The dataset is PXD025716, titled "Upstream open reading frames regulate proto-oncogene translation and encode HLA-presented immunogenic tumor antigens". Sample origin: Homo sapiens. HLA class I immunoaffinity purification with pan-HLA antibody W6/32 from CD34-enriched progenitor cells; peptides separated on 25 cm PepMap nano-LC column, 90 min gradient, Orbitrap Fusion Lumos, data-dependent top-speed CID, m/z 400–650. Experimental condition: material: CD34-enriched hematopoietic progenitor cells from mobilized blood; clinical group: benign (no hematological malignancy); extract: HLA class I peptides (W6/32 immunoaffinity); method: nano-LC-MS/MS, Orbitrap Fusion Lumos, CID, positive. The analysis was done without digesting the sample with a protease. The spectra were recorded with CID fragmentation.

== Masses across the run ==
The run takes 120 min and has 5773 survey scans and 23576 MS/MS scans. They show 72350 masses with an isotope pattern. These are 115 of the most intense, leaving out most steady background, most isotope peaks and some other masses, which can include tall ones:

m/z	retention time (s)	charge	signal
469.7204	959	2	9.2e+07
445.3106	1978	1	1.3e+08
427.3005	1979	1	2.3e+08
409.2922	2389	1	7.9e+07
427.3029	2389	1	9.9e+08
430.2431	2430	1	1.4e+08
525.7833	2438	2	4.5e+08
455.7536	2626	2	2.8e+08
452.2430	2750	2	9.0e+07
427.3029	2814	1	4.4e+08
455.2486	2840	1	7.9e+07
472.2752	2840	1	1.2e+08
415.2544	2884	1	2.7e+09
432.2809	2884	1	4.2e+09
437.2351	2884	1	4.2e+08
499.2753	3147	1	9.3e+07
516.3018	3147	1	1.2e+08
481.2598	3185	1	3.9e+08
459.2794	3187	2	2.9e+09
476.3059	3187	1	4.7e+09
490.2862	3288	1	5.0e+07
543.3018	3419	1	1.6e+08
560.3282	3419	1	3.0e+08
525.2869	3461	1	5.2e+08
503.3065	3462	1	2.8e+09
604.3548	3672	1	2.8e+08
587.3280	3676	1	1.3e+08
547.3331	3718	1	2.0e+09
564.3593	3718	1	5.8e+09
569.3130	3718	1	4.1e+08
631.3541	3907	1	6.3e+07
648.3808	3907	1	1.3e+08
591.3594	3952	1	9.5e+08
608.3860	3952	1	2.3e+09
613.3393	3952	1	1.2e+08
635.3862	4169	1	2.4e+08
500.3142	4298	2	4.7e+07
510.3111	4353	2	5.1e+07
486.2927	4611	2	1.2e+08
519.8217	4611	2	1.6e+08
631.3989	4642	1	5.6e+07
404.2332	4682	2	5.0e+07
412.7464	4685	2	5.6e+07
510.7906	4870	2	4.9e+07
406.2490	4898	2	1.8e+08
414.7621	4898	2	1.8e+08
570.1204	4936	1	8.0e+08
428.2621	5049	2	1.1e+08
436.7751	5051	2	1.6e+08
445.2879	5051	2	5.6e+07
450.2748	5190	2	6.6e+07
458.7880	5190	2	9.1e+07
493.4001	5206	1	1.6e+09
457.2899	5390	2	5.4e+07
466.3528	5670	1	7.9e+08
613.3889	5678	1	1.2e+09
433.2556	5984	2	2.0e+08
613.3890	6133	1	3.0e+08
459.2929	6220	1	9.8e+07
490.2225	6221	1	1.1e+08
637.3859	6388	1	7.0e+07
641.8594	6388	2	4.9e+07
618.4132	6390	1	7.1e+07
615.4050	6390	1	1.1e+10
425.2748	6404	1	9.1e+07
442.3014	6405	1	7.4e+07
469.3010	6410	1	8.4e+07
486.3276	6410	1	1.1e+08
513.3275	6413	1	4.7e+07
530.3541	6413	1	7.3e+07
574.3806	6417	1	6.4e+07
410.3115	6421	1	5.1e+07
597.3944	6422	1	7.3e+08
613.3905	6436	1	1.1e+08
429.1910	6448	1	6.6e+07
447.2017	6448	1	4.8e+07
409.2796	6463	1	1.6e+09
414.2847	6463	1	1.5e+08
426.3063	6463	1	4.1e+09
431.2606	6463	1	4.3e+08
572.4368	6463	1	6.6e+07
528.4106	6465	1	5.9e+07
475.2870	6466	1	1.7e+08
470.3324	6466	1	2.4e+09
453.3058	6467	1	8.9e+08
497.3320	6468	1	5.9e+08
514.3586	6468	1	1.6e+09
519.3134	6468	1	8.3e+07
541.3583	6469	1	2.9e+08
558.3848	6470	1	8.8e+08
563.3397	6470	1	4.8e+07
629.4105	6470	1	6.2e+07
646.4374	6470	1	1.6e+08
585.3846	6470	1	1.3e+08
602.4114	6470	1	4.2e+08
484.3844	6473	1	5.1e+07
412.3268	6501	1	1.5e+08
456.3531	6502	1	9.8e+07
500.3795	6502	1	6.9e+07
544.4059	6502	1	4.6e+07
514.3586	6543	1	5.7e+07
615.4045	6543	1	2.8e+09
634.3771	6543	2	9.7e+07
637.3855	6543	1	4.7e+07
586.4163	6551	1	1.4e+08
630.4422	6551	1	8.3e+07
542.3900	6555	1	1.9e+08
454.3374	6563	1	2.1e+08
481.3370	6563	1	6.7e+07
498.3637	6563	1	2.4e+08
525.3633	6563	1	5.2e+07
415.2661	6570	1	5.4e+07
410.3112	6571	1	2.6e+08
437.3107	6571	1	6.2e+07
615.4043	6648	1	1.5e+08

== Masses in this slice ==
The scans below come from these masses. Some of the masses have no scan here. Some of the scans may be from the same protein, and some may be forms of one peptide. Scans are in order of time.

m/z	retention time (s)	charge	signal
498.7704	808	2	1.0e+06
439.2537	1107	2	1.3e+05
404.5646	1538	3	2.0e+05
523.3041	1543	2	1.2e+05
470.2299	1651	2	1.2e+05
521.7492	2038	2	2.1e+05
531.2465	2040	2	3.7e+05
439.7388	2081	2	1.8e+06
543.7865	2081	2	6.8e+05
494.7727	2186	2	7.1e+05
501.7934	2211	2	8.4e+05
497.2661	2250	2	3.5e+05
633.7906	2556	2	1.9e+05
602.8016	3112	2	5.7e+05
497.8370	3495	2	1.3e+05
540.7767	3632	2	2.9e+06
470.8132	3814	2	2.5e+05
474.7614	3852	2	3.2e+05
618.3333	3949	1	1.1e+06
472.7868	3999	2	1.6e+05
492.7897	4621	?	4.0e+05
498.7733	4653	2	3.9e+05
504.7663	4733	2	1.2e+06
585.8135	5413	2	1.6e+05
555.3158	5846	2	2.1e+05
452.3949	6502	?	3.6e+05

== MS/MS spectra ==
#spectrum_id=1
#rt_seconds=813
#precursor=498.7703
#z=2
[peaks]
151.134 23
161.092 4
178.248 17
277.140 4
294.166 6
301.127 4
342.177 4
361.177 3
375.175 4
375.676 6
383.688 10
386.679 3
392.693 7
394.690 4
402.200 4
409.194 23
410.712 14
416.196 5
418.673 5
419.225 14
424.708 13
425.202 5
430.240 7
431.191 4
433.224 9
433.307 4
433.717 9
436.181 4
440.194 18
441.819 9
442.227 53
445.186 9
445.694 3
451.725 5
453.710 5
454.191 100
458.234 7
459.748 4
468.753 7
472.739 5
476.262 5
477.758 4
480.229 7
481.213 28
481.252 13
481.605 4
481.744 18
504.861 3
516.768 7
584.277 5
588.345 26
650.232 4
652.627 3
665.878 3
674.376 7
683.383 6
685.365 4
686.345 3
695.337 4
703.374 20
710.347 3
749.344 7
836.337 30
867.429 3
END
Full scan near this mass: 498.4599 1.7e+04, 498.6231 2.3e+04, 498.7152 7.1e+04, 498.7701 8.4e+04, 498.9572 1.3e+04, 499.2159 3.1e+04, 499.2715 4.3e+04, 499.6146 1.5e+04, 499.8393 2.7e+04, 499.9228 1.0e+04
Interpretation: HRDLSRAAA, 0.90 / HRDRSNVL, 0.05
Source protein: Phosphatidylinositol 3,4,5-trisphosphate 5-phosphatase 2 (INPPL1, O15357)
Explained peaks under the best match: 161.092 = y2 | 277.140 = b2-17 | 294.166 = b2 | 409.194 = b3 | 430.240 = y8^2 | 458.234 = y5-17 | 588.345 = y6 | 685.365 = y7-18 | 686.345 = y7-17 | 703.374 = y7

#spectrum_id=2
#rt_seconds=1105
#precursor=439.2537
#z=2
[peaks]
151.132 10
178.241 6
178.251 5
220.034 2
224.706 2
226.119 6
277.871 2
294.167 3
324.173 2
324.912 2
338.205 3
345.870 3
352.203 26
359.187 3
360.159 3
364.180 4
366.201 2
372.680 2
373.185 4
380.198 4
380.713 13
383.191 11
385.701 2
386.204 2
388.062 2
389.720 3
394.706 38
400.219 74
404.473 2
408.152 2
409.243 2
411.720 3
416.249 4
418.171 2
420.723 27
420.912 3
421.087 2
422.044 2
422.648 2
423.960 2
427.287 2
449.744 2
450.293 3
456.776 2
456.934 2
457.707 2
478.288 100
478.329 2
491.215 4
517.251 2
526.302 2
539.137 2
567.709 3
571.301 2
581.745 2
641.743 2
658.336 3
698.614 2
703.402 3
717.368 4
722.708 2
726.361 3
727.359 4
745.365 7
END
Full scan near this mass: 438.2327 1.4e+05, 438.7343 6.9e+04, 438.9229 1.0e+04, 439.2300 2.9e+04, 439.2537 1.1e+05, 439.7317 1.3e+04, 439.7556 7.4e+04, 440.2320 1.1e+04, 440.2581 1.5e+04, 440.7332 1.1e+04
Interpretation: HRAIPQGV, 0.98
Source protein: La-related protein 4 (LARP4, Q71RC2)
Explained peaks: 226.119 = internal-PQ | 294.167 = b2 | 352.203 = b6^2 | 380.713 = b7^2 | 383.191 = y4-17 | 400.219 = y4 | 450.293 = a4 | 478.288 = b4 | 703.402 = b6

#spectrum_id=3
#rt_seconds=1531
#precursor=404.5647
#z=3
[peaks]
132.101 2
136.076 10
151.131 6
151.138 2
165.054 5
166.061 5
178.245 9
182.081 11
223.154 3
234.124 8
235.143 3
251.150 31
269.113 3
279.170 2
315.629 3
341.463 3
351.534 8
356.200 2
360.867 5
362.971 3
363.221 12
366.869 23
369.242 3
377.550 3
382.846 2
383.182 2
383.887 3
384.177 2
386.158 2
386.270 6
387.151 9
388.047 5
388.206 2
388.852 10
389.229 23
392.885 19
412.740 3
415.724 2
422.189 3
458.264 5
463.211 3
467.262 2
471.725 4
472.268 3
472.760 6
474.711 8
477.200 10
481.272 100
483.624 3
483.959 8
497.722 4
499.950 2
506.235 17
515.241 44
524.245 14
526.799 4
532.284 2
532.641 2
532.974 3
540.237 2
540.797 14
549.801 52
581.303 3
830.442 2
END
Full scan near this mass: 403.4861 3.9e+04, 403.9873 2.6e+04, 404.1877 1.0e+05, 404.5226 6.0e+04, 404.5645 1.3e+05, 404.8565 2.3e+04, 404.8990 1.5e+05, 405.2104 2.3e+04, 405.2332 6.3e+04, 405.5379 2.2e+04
Interpretation: IHHRFKNFL, 0.99
Source protein: DNA replication licensing factor MCM2 (MCM2, P49736)
Explained peaks: 132.101 = y1 | 223.154 = a2 | 251.150 = b2 | 279.170 = y2 | 366.869 = y8^3 | 388.206 = b3 | 412.740 = y6^2 | 467.262 = b7^2 | 472.760 = y7-17^2 | 481.272 = y7^2 | 532.284 = b8-17^2 | 540.797 = b8^2 | 549.801 = y8^2

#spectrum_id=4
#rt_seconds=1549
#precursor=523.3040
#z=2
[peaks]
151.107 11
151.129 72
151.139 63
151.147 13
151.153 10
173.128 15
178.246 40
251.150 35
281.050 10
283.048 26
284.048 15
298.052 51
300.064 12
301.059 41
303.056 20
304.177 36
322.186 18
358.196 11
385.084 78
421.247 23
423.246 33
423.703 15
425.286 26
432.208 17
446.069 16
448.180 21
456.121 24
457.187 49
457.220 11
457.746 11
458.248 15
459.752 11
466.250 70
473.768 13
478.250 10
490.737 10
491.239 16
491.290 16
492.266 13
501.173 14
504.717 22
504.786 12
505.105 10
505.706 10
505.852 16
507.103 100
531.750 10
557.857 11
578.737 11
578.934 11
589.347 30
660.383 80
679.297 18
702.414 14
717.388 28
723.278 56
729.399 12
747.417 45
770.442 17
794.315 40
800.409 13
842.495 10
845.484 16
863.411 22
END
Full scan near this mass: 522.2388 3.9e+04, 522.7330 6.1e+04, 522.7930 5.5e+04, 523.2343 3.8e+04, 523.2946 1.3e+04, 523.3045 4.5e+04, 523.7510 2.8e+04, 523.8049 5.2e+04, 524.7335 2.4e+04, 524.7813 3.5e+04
Interpretation: SLKNRIESV, 0.45
Source protein: Rho GTPase-activating protein 11A (ARHGAP11A, Q6P4F7), if the peptide is right
Explained peaks: 173.128 = a2 | 421.247 = b7^2 | 423.246 = y7^2 | 717.388 = y6 | 845.484 = y7

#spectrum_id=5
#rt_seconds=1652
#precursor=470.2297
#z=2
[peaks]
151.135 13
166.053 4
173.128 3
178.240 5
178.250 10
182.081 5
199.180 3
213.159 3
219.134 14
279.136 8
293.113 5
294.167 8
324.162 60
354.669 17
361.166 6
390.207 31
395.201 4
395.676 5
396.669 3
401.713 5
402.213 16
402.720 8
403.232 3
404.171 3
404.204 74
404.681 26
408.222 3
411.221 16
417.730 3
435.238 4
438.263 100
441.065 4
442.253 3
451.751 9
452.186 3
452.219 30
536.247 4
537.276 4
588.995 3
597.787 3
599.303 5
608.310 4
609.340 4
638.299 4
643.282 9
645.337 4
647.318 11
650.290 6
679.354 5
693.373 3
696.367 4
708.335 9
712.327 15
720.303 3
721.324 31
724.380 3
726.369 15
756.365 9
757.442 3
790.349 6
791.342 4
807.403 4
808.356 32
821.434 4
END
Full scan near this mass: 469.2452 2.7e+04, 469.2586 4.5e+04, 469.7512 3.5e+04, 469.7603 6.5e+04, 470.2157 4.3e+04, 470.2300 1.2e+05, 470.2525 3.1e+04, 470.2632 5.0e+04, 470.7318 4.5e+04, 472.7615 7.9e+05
Interpretation: HPDSVNASL, 0.95
Source protein: Rho GTPase-activating protein 11A (ARHGAP11A, Q6P4F7)
Explained peaks: 219.134 = y2 | 361.166 = b7^2 | 395.676 = b8-18^2 | 404.681 = b8^2 | 536.247 = b5 | 650.290 = b6 | 721.324 = b7 | 790.349 = b8-18 | 808.356 = b8

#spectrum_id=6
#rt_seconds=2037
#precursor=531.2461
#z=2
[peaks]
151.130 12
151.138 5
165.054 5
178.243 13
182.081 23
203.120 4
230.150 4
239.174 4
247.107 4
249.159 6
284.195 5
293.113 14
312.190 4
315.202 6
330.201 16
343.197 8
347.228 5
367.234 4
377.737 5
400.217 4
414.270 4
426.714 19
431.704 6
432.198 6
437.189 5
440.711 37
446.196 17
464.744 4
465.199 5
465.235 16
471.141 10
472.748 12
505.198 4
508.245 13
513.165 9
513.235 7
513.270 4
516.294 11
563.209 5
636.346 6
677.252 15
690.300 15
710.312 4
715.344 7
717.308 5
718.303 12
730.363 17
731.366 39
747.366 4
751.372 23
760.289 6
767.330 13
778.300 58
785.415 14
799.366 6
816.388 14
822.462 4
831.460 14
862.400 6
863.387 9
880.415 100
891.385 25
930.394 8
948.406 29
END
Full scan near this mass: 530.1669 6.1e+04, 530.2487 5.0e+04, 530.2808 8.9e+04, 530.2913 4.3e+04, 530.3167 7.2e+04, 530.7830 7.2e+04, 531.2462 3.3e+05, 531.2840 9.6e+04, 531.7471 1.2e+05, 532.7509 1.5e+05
Interpretation: IGITNHDEY, 0.99
Source protein: Talin-1 (TLN1, Q9Y490)
Explained peaks: 182.081 = y1 | 284.195 = b3 | 293.113 = y2-18 | 367.234 = b4-18 | 431.704 = b8-18^2 | 432.198 = b8-17^2 | 437.189 = y7-18^2 | 440.711 = b8^2 | 446.196 = y7^2 | 563.209 = y4 | 636.346 = b6 | 677.252 = y5 | 751.372 = b7 | 760.289 = y6-18 | 778.300 = y6 | 862.400 = b8-18 | 863.387 = b8-17 | 880.415 = b8 | 891.385 = y7 | 930.394 = y8-18 | 948.406 = y8

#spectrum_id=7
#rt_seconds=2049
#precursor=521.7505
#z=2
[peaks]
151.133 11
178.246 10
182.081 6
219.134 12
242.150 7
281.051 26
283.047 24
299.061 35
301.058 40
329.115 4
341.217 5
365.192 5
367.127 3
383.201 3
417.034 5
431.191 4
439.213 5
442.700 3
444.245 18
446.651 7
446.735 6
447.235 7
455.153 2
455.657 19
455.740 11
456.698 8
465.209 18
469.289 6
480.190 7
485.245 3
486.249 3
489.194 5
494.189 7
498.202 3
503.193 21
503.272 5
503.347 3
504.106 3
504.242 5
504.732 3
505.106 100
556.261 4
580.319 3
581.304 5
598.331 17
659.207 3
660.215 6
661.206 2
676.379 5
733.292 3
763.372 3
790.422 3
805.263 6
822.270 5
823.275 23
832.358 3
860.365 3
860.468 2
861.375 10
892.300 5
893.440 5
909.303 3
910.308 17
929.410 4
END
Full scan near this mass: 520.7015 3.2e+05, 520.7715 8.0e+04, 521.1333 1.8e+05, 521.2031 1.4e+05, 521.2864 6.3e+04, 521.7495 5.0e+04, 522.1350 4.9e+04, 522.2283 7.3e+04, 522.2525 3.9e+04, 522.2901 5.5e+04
Interpretation: IPVDSNHNF, 0.80
Explained peaks: 439.213 = b8^2 | 456.698 = y8-17^2 | 465.209 = y8^2 | 733.292 = y6 | 763.372 = b7 | 832.358 = y7 | 929.410 = y8

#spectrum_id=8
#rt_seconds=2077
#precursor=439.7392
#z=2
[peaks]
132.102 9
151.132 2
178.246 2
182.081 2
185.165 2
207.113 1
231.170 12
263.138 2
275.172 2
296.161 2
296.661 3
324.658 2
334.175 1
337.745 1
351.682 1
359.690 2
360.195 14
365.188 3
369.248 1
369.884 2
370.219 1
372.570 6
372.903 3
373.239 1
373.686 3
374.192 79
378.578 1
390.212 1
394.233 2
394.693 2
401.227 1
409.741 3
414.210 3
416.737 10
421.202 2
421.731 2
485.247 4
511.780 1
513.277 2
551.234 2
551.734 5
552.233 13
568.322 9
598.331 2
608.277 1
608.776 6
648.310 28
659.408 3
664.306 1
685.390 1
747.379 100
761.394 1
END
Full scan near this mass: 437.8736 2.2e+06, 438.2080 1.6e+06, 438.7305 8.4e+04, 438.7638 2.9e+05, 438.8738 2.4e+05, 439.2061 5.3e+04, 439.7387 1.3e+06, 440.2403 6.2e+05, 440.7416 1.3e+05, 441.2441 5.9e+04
Interpretation: GRAEAYVL, 0.99
Source protein: DNA-directed RNA polymerase I subunit RPA1 (POLR1A, O95602)
Explained peaks: 132.102 = y1 | 231.170 = y2 | 263.138 = internal-YV | 324.658 = b6^2 | 334.175 = internal-AYV | 365.188 = b7-18^2 | 374.192 = b7^2 | 394.233 = y3 | 414.210 = b4 | 485.247 = b5 | 648.310 = b6 | 747.379 = b7

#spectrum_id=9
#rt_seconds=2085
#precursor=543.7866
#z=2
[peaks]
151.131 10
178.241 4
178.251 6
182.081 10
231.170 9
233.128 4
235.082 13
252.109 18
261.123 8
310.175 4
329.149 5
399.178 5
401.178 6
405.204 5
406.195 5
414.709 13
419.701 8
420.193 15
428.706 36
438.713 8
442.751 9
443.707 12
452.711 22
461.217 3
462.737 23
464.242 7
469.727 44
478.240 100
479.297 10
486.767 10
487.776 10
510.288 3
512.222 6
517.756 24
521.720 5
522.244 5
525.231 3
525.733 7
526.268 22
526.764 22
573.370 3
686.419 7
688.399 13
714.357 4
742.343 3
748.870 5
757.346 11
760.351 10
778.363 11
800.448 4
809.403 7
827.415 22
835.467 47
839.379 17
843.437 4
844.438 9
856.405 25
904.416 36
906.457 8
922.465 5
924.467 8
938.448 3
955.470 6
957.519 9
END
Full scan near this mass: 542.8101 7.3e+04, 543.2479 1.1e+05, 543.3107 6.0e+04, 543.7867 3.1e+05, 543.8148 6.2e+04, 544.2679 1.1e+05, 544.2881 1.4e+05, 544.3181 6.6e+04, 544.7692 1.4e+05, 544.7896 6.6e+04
Interpretation: NHFDRSVVL, 0.99
Source protein: Transmembrane protein 131-like (TMEM131L, A2VDJ0)
Explained peaks: 231.170 = y2 | 235.082 = b2-17 | 252.109 = b2 | 399.178 = b3 | 419.701 = b7-18^2 | 420.193 = b7-17^2 | 428.706 = b7^2 | 469.727 = b8-17^2 | 478.240 = b8^2 | 486.767 = y8^2 | 573.370 = y5 | 688.399 = y6 | 835.467 = y7 | 839.379 = b7-17 | 856.405 = b7 | 938.448 = b8-17 | 955.470 = b8
Another precursor seems to contribute: YPSETTVKY (2+), giving 182.081 = y1 | 261.123 = b2 | 310.175 = y2 | 510.288 = y4 | 778.363 = b7 | 827.415 = y7 | 906.457 = b8 | 924.467 = y8

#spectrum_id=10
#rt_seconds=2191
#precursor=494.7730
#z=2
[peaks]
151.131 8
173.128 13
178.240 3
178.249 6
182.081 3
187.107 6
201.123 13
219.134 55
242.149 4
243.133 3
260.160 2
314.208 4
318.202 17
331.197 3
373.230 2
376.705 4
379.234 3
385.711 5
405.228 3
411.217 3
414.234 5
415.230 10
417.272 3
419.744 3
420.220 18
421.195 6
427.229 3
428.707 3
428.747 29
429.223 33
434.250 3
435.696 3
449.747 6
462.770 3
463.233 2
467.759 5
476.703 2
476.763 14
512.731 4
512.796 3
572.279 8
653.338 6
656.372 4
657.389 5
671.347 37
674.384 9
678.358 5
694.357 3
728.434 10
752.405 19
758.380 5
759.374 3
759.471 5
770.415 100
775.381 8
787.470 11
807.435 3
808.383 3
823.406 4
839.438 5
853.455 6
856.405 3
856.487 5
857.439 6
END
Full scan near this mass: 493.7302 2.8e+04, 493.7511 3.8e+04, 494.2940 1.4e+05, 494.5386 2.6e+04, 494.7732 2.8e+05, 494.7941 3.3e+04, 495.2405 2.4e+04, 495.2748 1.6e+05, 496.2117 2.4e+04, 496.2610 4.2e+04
Interpretation: ERNATVVSL, 0.85
Source protein: E3 ubiquitin-protein ligase TRAIP (TRAIP, Q9BWF2)
Explained peaks: 187.107 = internal-VS | 201.123 = y2-18 | 219.134 = y2 | 318.202 = y3 | 376.705 = b7-18^2 | 385.711 = b7^2 | 417.272 = y4 | 420.220 = b8-18^2 | 429.223 = b8^2 | 572.279 = b5 | 653.338 = b6-18 | 671.347 = b6 | 752.405 = b7-18 | 770.415 = b7 | 839.438 = b8-18 | 857.439 = b8

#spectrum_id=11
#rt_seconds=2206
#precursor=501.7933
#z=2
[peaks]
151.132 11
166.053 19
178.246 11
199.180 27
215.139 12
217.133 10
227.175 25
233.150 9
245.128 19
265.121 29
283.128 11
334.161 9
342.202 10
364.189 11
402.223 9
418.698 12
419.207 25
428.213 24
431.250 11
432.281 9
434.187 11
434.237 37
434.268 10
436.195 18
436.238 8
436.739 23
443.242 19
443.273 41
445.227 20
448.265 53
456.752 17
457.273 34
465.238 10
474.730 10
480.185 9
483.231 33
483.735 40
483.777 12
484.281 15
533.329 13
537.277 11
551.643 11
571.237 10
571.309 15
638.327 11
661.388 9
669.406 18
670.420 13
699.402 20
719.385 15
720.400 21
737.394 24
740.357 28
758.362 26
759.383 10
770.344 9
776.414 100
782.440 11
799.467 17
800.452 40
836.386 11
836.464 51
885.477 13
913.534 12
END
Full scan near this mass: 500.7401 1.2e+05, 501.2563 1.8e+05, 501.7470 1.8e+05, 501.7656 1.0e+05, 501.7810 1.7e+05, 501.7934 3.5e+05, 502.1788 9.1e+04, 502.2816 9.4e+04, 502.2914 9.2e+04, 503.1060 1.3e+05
Interpretation: LLDQTKTLA, 0.99
Source protein: Talin-1 (TLN1, Q9Y490)
Explained peaks: 199.180 = a2 | 227.175 = b2 | 342.202 = b3 | 432.281 = y4 | 436.739 = y8-17^2 | 448.265 = b8-18^2 | 457.273 = b8^2 | 533.329 = y5 | 571.309 = b5 | 661.388 = y6 | 699.402 = b6 | 759.383 = y7-17 | 776.414 = y7 | 782.440 = b7-18 | 800.452 = b7 | 913.534 = b8

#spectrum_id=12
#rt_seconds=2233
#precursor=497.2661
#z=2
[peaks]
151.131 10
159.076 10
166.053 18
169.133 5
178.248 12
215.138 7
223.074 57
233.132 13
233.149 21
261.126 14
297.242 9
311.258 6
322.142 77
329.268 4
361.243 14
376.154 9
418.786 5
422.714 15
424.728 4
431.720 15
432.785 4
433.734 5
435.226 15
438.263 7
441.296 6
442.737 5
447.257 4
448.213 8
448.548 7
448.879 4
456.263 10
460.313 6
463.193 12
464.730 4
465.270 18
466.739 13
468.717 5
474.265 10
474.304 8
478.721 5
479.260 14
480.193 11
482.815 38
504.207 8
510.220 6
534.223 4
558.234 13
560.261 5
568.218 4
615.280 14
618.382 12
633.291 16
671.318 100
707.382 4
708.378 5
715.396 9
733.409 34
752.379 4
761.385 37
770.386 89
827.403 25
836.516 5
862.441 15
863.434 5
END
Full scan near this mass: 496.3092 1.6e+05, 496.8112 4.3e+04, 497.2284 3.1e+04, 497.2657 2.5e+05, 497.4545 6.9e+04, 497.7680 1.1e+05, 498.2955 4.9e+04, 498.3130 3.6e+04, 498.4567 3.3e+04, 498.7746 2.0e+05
Interpretation: M(ox)LDGTVKTI, 0.99
Source protein: Talin-1 (TLN1, Q9Y490)
Explained peaks: 215.138 = y2-18 | 233.132 = a2 | 233.149 = y2 | 261.126 = b2 | 361.243 = y3 | 376.154 = b3 | 422.714 = b8-18^2 | 431.720 = b8^2 | 460.313 = y4 | 465.270 = prec-64^2 | 534.223 = b5 | 615.280 = b6-18 | 618.382 = y6 | 633.291 = b6 | 715.396 = y7-18 | 733.409 = y7 | 761.385 = b7 | 862.441 = b8

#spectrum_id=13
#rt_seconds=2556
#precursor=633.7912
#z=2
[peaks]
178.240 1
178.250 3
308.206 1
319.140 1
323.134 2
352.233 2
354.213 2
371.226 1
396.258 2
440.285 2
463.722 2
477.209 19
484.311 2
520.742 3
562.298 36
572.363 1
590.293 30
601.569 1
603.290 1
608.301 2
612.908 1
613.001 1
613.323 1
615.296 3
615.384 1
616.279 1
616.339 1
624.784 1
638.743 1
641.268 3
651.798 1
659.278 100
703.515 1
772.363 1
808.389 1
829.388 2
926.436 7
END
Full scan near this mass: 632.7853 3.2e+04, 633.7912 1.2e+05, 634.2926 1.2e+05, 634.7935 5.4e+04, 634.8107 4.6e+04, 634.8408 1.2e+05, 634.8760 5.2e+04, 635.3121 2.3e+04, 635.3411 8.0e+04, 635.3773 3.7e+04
Interpretation: EPNPGIPGADHY, 0.99
Source protein: Lysine-specific demethylase 6B (KDM6B, O15054)
Explained peaks: 319.140 = y2 | 323.134 = b3-18 | 463.722 = y9^2 | 477.209 = b5-18 | 520.742 = y10^2 | 590.293 = b6-18 | 608.301 = b6 | 624.784 = prec-18^2 | 641.268 = y6-18 | 659.278 = y6 | 772.363 = y7 | 829.388 = y8 | 926.436 = y9

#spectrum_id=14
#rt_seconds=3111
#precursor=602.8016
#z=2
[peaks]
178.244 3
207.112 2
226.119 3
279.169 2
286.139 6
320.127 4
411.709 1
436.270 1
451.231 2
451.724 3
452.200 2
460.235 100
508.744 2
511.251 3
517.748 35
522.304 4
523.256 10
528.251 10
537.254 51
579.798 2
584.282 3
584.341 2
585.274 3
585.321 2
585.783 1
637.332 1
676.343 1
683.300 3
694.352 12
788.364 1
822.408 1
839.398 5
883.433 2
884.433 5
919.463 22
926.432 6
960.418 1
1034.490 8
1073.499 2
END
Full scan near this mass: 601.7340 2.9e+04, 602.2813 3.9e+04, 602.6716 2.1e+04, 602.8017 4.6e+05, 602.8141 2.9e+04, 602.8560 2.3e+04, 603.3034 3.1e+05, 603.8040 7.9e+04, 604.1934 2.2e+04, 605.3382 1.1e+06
Interpretation: GLDPQGDRSFL, 0.99
Source protein: DENN domain-containing protein 11 (DENND11, A4D1U4)
Explained peaks: 226.119 = internal-PQ | 279.169 = y2 | 286.139 = b3 | 411.709 = y7^2 | 451.231 = y8-18^2 | 451.724 = y8-17^2 | 460.235 = y8^2 | 508.744 = y9-18^2 | 511.251 = b5 | 517.748 = y9^2 | 522.304 = y4 | 528.251 = b10-18^2 | 537.254 = b10^2 | 637.332 = y5 | 676.343 = y6-18 | 683.300 = b7 | 694.352 = y6 | 822.408 = y7 | 839.398 = b8 | 919.463 = y8 | 926.432 = b9 | 1034.490 = y9 | 1073.499 = b10

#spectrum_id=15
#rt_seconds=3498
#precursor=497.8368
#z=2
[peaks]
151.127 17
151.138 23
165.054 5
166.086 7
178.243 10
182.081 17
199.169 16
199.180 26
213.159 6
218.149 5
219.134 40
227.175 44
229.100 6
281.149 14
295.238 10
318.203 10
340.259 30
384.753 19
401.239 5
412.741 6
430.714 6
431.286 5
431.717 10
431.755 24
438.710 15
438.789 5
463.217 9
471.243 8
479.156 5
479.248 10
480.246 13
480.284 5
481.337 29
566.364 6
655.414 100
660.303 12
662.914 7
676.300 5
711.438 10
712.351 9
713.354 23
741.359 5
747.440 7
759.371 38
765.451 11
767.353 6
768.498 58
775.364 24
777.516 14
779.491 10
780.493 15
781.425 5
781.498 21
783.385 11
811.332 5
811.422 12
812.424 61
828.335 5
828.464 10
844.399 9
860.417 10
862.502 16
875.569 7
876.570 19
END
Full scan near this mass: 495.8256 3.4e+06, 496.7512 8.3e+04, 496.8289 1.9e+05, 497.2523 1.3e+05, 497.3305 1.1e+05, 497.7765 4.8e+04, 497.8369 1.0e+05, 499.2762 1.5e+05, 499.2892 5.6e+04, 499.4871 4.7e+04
Interpretation: ILLPIVQKA, 0.80 / LIIPIKNAL, 0.10
Source protein: DNA annealing helicase and endonuclease ZRANB3 (ZRANB3, Q5FWF4), if the peptide is right
Explained peaks under the best match: 199.180 = a2 | 218.149 = y2 | 227.175 = b2 | 340.259 = b3 | 384.753 = y7^2 | 566.364 = internal-PIVQK | 655.414 = y6 | 768.498 = y7 | 777.516 = b7

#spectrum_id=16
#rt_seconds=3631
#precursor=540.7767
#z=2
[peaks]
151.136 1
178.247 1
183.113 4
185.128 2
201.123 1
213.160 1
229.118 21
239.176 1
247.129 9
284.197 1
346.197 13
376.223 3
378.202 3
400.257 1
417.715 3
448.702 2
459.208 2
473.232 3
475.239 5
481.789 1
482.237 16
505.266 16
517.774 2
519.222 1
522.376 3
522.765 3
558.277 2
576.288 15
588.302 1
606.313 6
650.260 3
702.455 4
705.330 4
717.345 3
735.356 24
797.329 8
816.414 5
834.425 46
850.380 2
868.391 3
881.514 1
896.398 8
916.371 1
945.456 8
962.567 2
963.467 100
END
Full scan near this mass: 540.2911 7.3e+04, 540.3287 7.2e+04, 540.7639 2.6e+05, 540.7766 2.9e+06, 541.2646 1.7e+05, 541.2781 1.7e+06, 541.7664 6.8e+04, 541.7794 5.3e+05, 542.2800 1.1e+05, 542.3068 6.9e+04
Interpretation: VLYETEVEV, 0.99
Source protein: Guanylate cyclase soluble subunit alpha-1 (GUCY1A1, Q02108)
Explained peaks: 213.160 = b2 | 229.118 = y2-18 | 247.129 = y2 | 346.197 = y3 | 376.223 = b3 | 459.208 = internal-ETEV | 475.239 = y4 | 505.266 = b4 | 558.277 = y5-18 | 576.288 = y5 | 588.302 = b5-18 | 606.313 = b5 | 705.330 = y6 | 717.345 = b6-18 | 735.356 = b6 | 816.414 = b7-18 | 834.425 = b7 | 850.380 = y7-18 | 868.391 = y7 | 945.456 = b8-18 | 963.467 = b8

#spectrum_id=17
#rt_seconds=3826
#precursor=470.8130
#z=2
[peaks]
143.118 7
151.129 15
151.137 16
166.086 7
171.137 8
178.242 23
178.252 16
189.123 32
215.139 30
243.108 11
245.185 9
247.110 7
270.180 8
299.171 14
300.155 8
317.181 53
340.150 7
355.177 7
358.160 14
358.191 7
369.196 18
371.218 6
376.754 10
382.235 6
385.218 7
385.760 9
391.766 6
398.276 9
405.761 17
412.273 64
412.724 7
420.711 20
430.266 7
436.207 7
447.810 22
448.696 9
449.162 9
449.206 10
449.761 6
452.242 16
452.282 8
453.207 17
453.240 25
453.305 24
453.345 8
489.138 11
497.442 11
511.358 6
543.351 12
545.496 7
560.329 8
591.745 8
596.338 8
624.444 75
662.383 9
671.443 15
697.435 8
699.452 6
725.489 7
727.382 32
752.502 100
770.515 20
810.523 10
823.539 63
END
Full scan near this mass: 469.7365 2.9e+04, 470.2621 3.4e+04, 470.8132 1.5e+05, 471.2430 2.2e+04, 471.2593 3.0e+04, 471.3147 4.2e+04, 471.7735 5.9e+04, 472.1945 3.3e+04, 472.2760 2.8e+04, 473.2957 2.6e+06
Interpretation: GLVKLLQAV, 0.99
Source protein: Zinc finger and BTB domain-containing protein 40 (ZBTB40, Q9NUA8)
Explained peaks: 143.118 = a2 | 189.123 = y2 | 270.180 = b3 | 299.171 = y3-18 | 300.155 = y3-17 | 317.181 = y3 | 376.754 = b7^2 | 385.760 = y7^2 | 398.276 = b4 | 412.273 = b8^2 | 430.266 = y4 | 511.358 = b5 | 543.351 = y5 | 624.444 = b6 | 671.443 = y6 | 752.502 = b7 | 770.515 = y7 | 823.539 = b8

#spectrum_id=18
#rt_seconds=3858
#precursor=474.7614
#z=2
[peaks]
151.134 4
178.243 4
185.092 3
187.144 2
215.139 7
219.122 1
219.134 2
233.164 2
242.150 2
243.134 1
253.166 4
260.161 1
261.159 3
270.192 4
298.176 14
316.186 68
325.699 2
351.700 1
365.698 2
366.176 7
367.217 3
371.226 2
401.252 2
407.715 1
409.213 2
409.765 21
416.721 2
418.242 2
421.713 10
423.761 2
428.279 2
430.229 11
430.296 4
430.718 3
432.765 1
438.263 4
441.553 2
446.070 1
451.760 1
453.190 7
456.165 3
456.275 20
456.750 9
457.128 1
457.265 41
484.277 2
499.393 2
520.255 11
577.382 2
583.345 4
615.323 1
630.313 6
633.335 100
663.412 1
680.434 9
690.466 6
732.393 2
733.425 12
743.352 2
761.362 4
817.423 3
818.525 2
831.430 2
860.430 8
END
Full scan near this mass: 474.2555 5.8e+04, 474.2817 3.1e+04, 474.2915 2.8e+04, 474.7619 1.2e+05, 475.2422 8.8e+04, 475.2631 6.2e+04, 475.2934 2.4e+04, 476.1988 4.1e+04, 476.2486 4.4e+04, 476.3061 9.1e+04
Interpretation: DHIPGIPSL, 0.99
Source protein: Ubiquitin carboxyl-terminal hydrolase 51 (USP51, Q70EK9)
Explained peaks: 185.092 = internal-PS | 219.134 = y2 | 298.176 = y3-18 | 316.186 = y3 | 365.698 = b7^2 | 366.176 = b3 | 409.213 = b8^2 | 520.255 = b5 | 583.345 = y6 | 615.323 = b6-18 | 633.335 = b6 | 817.423 = b8
Another precursor seems to contribute: LRPPLLQL (2+), giving 260.161 = y2 | 270.192 = b2 | 577.382 = b5 | 680.434 = y6 | 690.466 = b6 | 818.525 = b7

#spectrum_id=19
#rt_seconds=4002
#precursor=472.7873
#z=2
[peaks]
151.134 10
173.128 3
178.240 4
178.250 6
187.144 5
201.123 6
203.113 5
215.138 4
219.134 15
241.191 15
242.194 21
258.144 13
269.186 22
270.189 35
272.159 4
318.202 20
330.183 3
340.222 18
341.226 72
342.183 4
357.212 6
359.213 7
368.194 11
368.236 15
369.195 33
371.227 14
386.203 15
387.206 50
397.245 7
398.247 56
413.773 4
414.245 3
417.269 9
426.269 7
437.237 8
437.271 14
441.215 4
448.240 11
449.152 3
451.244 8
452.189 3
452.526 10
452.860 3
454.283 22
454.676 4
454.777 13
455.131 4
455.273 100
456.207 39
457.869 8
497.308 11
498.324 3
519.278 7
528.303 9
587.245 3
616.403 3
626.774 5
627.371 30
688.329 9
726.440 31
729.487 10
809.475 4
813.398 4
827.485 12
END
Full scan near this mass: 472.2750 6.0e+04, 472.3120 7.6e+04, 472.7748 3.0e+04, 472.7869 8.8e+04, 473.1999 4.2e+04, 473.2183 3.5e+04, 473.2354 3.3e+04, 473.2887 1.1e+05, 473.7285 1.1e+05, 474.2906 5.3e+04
Interpretation: LLATEVVTV, 0.90
Source protein: E3 ubiquitin-protein ligase HUWE1 (HUWE1, Q7Z6Z7)
Explained peaks: 201.123 = y2-18 | 219.134 = y2 | 318.202 = y3 | 417.269 = y4 | 528.303 = b5 | 627.371 = b6 | 726.440 = b7 | 809.475 = b8-18 | 827.485 = b8
Another precursor seems to contribute: GLLAAATQSL (2+), giving 426.269 = b5 | 448.240 = y4 | 497.308 = b6 | 519.278 = y5

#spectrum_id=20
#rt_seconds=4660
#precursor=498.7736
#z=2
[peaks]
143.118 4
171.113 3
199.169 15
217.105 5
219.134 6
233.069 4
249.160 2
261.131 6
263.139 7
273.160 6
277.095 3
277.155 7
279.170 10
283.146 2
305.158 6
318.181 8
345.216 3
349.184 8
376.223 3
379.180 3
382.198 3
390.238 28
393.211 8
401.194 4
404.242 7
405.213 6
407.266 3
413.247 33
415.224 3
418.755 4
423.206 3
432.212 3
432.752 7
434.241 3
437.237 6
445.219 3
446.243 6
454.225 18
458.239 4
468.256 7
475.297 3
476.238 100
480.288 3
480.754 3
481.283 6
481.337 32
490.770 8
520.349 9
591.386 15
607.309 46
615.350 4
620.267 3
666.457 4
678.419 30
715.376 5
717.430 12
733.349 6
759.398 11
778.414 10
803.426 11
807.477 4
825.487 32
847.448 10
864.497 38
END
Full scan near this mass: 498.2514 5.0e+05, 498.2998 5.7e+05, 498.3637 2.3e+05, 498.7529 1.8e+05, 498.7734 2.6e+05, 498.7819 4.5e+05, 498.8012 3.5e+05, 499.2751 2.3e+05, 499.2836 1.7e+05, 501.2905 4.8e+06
Interpretation: YLLPAGYSL, 0.99
Source protein: TP53-binding protein 1 (TP53BP1, Q12888)
Explained peaks: 219.134 = y2 | 249.160 = a2 | 277.155 = b2 | 382.198 = y3 | 390.238 = b3 | 607.309 = y6 | 615.350 = b6 | 778.414 = b7
Another precursor seems to contribute: GLFSAKLFL (2+), giving 171.113 = b2 | 279.170 = y2 | 318.181 = b3 | 405.213 = b4 | 520.349 = y4 | 591.386 = y5 | 678.419 = y6 | 717.430 = b7 | 825.487 = y7 | 864.497 = b8

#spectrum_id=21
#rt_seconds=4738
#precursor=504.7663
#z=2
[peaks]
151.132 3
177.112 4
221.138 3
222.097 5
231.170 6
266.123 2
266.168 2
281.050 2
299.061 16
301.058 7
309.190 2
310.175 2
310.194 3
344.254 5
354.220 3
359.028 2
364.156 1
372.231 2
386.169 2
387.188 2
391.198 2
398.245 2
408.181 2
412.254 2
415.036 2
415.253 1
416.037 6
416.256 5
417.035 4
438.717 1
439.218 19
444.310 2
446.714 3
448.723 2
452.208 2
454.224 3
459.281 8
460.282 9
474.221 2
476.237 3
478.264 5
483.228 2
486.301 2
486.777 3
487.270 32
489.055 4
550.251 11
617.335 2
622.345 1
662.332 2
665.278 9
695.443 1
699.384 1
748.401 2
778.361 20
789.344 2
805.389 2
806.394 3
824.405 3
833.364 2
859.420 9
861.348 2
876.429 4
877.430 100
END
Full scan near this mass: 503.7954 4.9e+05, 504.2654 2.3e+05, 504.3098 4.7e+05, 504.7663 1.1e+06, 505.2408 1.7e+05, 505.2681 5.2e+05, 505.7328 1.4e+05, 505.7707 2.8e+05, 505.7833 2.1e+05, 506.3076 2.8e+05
Interpretation: ALSDYDLVL, 0.99
Source protein: Guanine nucleotide-binding protein G(i) subunit alpha-3 (GNAI3, P08754) (or a close relative)
Explained peaks: 231.170 = y2 | 344.254 = y3 | 387.188 = b4 | 459.281 = y4 | 550.251 = b5 | 622.345 = y5 | 665.278 = b6 | 778.361 = b7 | 806.394 = y7-18 | 824.405 = y7 | 859.420 = b8-18 | 877.430 = b8
Another precursor seems to contribute: NLYGPLM(ox)AL (2+), giving 391.198 = b3 | 617.335 = y6 | 805.389 = b7 | 876.429 = b8

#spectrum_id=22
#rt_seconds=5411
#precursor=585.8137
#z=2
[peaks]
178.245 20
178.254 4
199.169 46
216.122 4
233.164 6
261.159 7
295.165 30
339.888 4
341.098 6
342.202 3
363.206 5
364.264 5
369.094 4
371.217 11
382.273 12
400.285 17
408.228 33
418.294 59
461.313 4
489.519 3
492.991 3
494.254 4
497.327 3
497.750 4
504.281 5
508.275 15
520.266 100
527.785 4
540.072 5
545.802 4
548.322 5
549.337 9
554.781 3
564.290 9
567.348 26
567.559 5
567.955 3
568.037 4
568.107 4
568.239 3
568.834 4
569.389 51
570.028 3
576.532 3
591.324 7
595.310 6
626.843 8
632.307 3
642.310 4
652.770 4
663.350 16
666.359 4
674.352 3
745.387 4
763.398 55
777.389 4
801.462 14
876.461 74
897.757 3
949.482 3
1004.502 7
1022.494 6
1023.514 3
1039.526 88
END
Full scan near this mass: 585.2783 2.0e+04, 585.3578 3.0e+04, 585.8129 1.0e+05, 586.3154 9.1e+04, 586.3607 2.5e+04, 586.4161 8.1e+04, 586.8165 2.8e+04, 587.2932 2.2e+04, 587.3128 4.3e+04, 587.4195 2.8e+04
Interpretation: FIFPASNVYL, 0.99
Source protein: Ubiquitin carboxyl-terminal hydrolase 9X (USP9X, Q93008)
Explained peaks: 233.164 = a2 | 261.159 = b2 | 295.165 = y2 | 408.228 = b3 | 508.275 = y4 | 595.310 = y5 | 632.307 = internal-PASNVY | 663.350 = b6 | 745.387 = y7-18 | 763.398 = y7 | 777.389 = b7 | 876.461 = b8 | 1022.494 = b9-17 | 1039.526 = b9

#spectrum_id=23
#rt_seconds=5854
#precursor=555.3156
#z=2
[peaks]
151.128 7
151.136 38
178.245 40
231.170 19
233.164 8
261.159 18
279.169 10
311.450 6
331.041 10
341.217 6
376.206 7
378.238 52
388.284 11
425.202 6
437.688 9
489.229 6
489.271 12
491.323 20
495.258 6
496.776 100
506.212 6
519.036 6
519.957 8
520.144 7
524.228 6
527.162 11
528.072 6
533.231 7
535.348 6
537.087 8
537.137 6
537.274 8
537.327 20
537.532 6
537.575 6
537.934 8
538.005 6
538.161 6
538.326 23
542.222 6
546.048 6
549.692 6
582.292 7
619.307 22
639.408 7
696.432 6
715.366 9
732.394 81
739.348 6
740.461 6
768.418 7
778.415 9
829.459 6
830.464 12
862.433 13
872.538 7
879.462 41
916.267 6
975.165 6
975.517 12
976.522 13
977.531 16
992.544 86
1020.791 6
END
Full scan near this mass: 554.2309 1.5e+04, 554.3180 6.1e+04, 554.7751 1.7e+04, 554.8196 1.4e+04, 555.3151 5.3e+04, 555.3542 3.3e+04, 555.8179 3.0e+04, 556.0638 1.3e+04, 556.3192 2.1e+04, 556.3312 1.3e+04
Interpretation: ILDNYLFIV, 0.99
Source protein: Kelch-like protein 42 (KLHL42, Q9P2K6)
Explained peaks: 231.170 = y2 | 378.238 = y3 | 491.323 = y4 | 619.307 = b5 | 715.366 = b6-17 | 732.394 = b6 | 768.418 = y6 | 862.433 = b7-17 | 879.462 = b7 | 975.517 = b8-17 | 976.522 = b8-17 iso1 | 992.544 = b8

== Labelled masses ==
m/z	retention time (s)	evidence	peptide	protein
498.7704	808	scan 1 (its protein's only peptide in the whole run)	HRDLSRAAA	INPPL1 (rests on one peptide)
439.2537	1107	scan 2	HRAIPQGV	LARP4
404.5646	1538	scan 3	IHHRFKNFL	MCM2
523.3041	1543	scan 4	SLKNRIESV (only a guess)	ARHGAP11A, if the peptide is right
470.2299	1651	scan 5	HPDSVNASL	ARHGAP11A
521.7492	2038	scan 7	IPVDSNHNF (uncertain)	-
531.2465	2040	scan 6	IGITNHDEY	TLN1
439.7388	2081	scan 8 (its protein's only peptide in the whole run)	GRAEAYVL	POLR1A (rests on one peptide)
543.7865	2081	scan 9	NHFDRSVVL	TMEM131L
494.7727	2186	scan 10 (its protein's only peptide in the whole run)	ERNATVVSL	TRAIP (rests on one peptide)
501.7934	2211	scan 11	LLDQTKTLA	TLN1
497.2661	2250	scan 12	M(ox)LDGTVKTI	TLN1
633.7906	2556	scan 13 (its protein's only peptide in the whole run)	EPNPGIPGADHY	KDM6B (rests on one peptide)
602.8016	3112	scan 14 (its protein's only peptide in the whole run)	GLDPQGDRSFL	DENND11 (rests on one peptide)
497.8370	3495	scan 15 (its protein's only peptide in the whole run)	ILLPIVQKA (uncertain)	ZRANB3, if the peptide is right (rests on one peptide)
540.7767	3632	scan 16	VLYETEVEV	GUCY1A1
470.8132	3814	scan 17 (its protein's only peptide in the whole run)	GLVKLLQAV	ZBTB40 (rests on one peptide)
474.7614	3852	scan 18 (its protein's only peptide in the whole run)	DHIPGIPSL	USP51 (rests on one peptide)
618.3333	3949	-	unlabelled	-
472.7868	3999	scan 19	LLATEVVTV	HUWE1
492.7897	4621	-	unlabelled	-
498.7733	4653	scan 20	YLLPAGYSL	TP53BP1
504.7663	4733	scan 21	ALSDYDLVL	GNAI3 (or a close relative)
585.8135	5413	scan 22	FIFPASNVYL	USP9X
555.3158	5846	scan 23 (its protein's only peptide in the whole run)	ILDNYLFIV	KLHL42 (rests on one peptide)
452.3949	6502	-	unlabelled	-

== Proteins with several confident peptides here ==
- Scans 6, 11 and 12: 3 peptides of Talin-1 (TLN1, Q9Y490). These scans cover residues 92-100, 119-127 and 1761-1769 of its 2541 residues.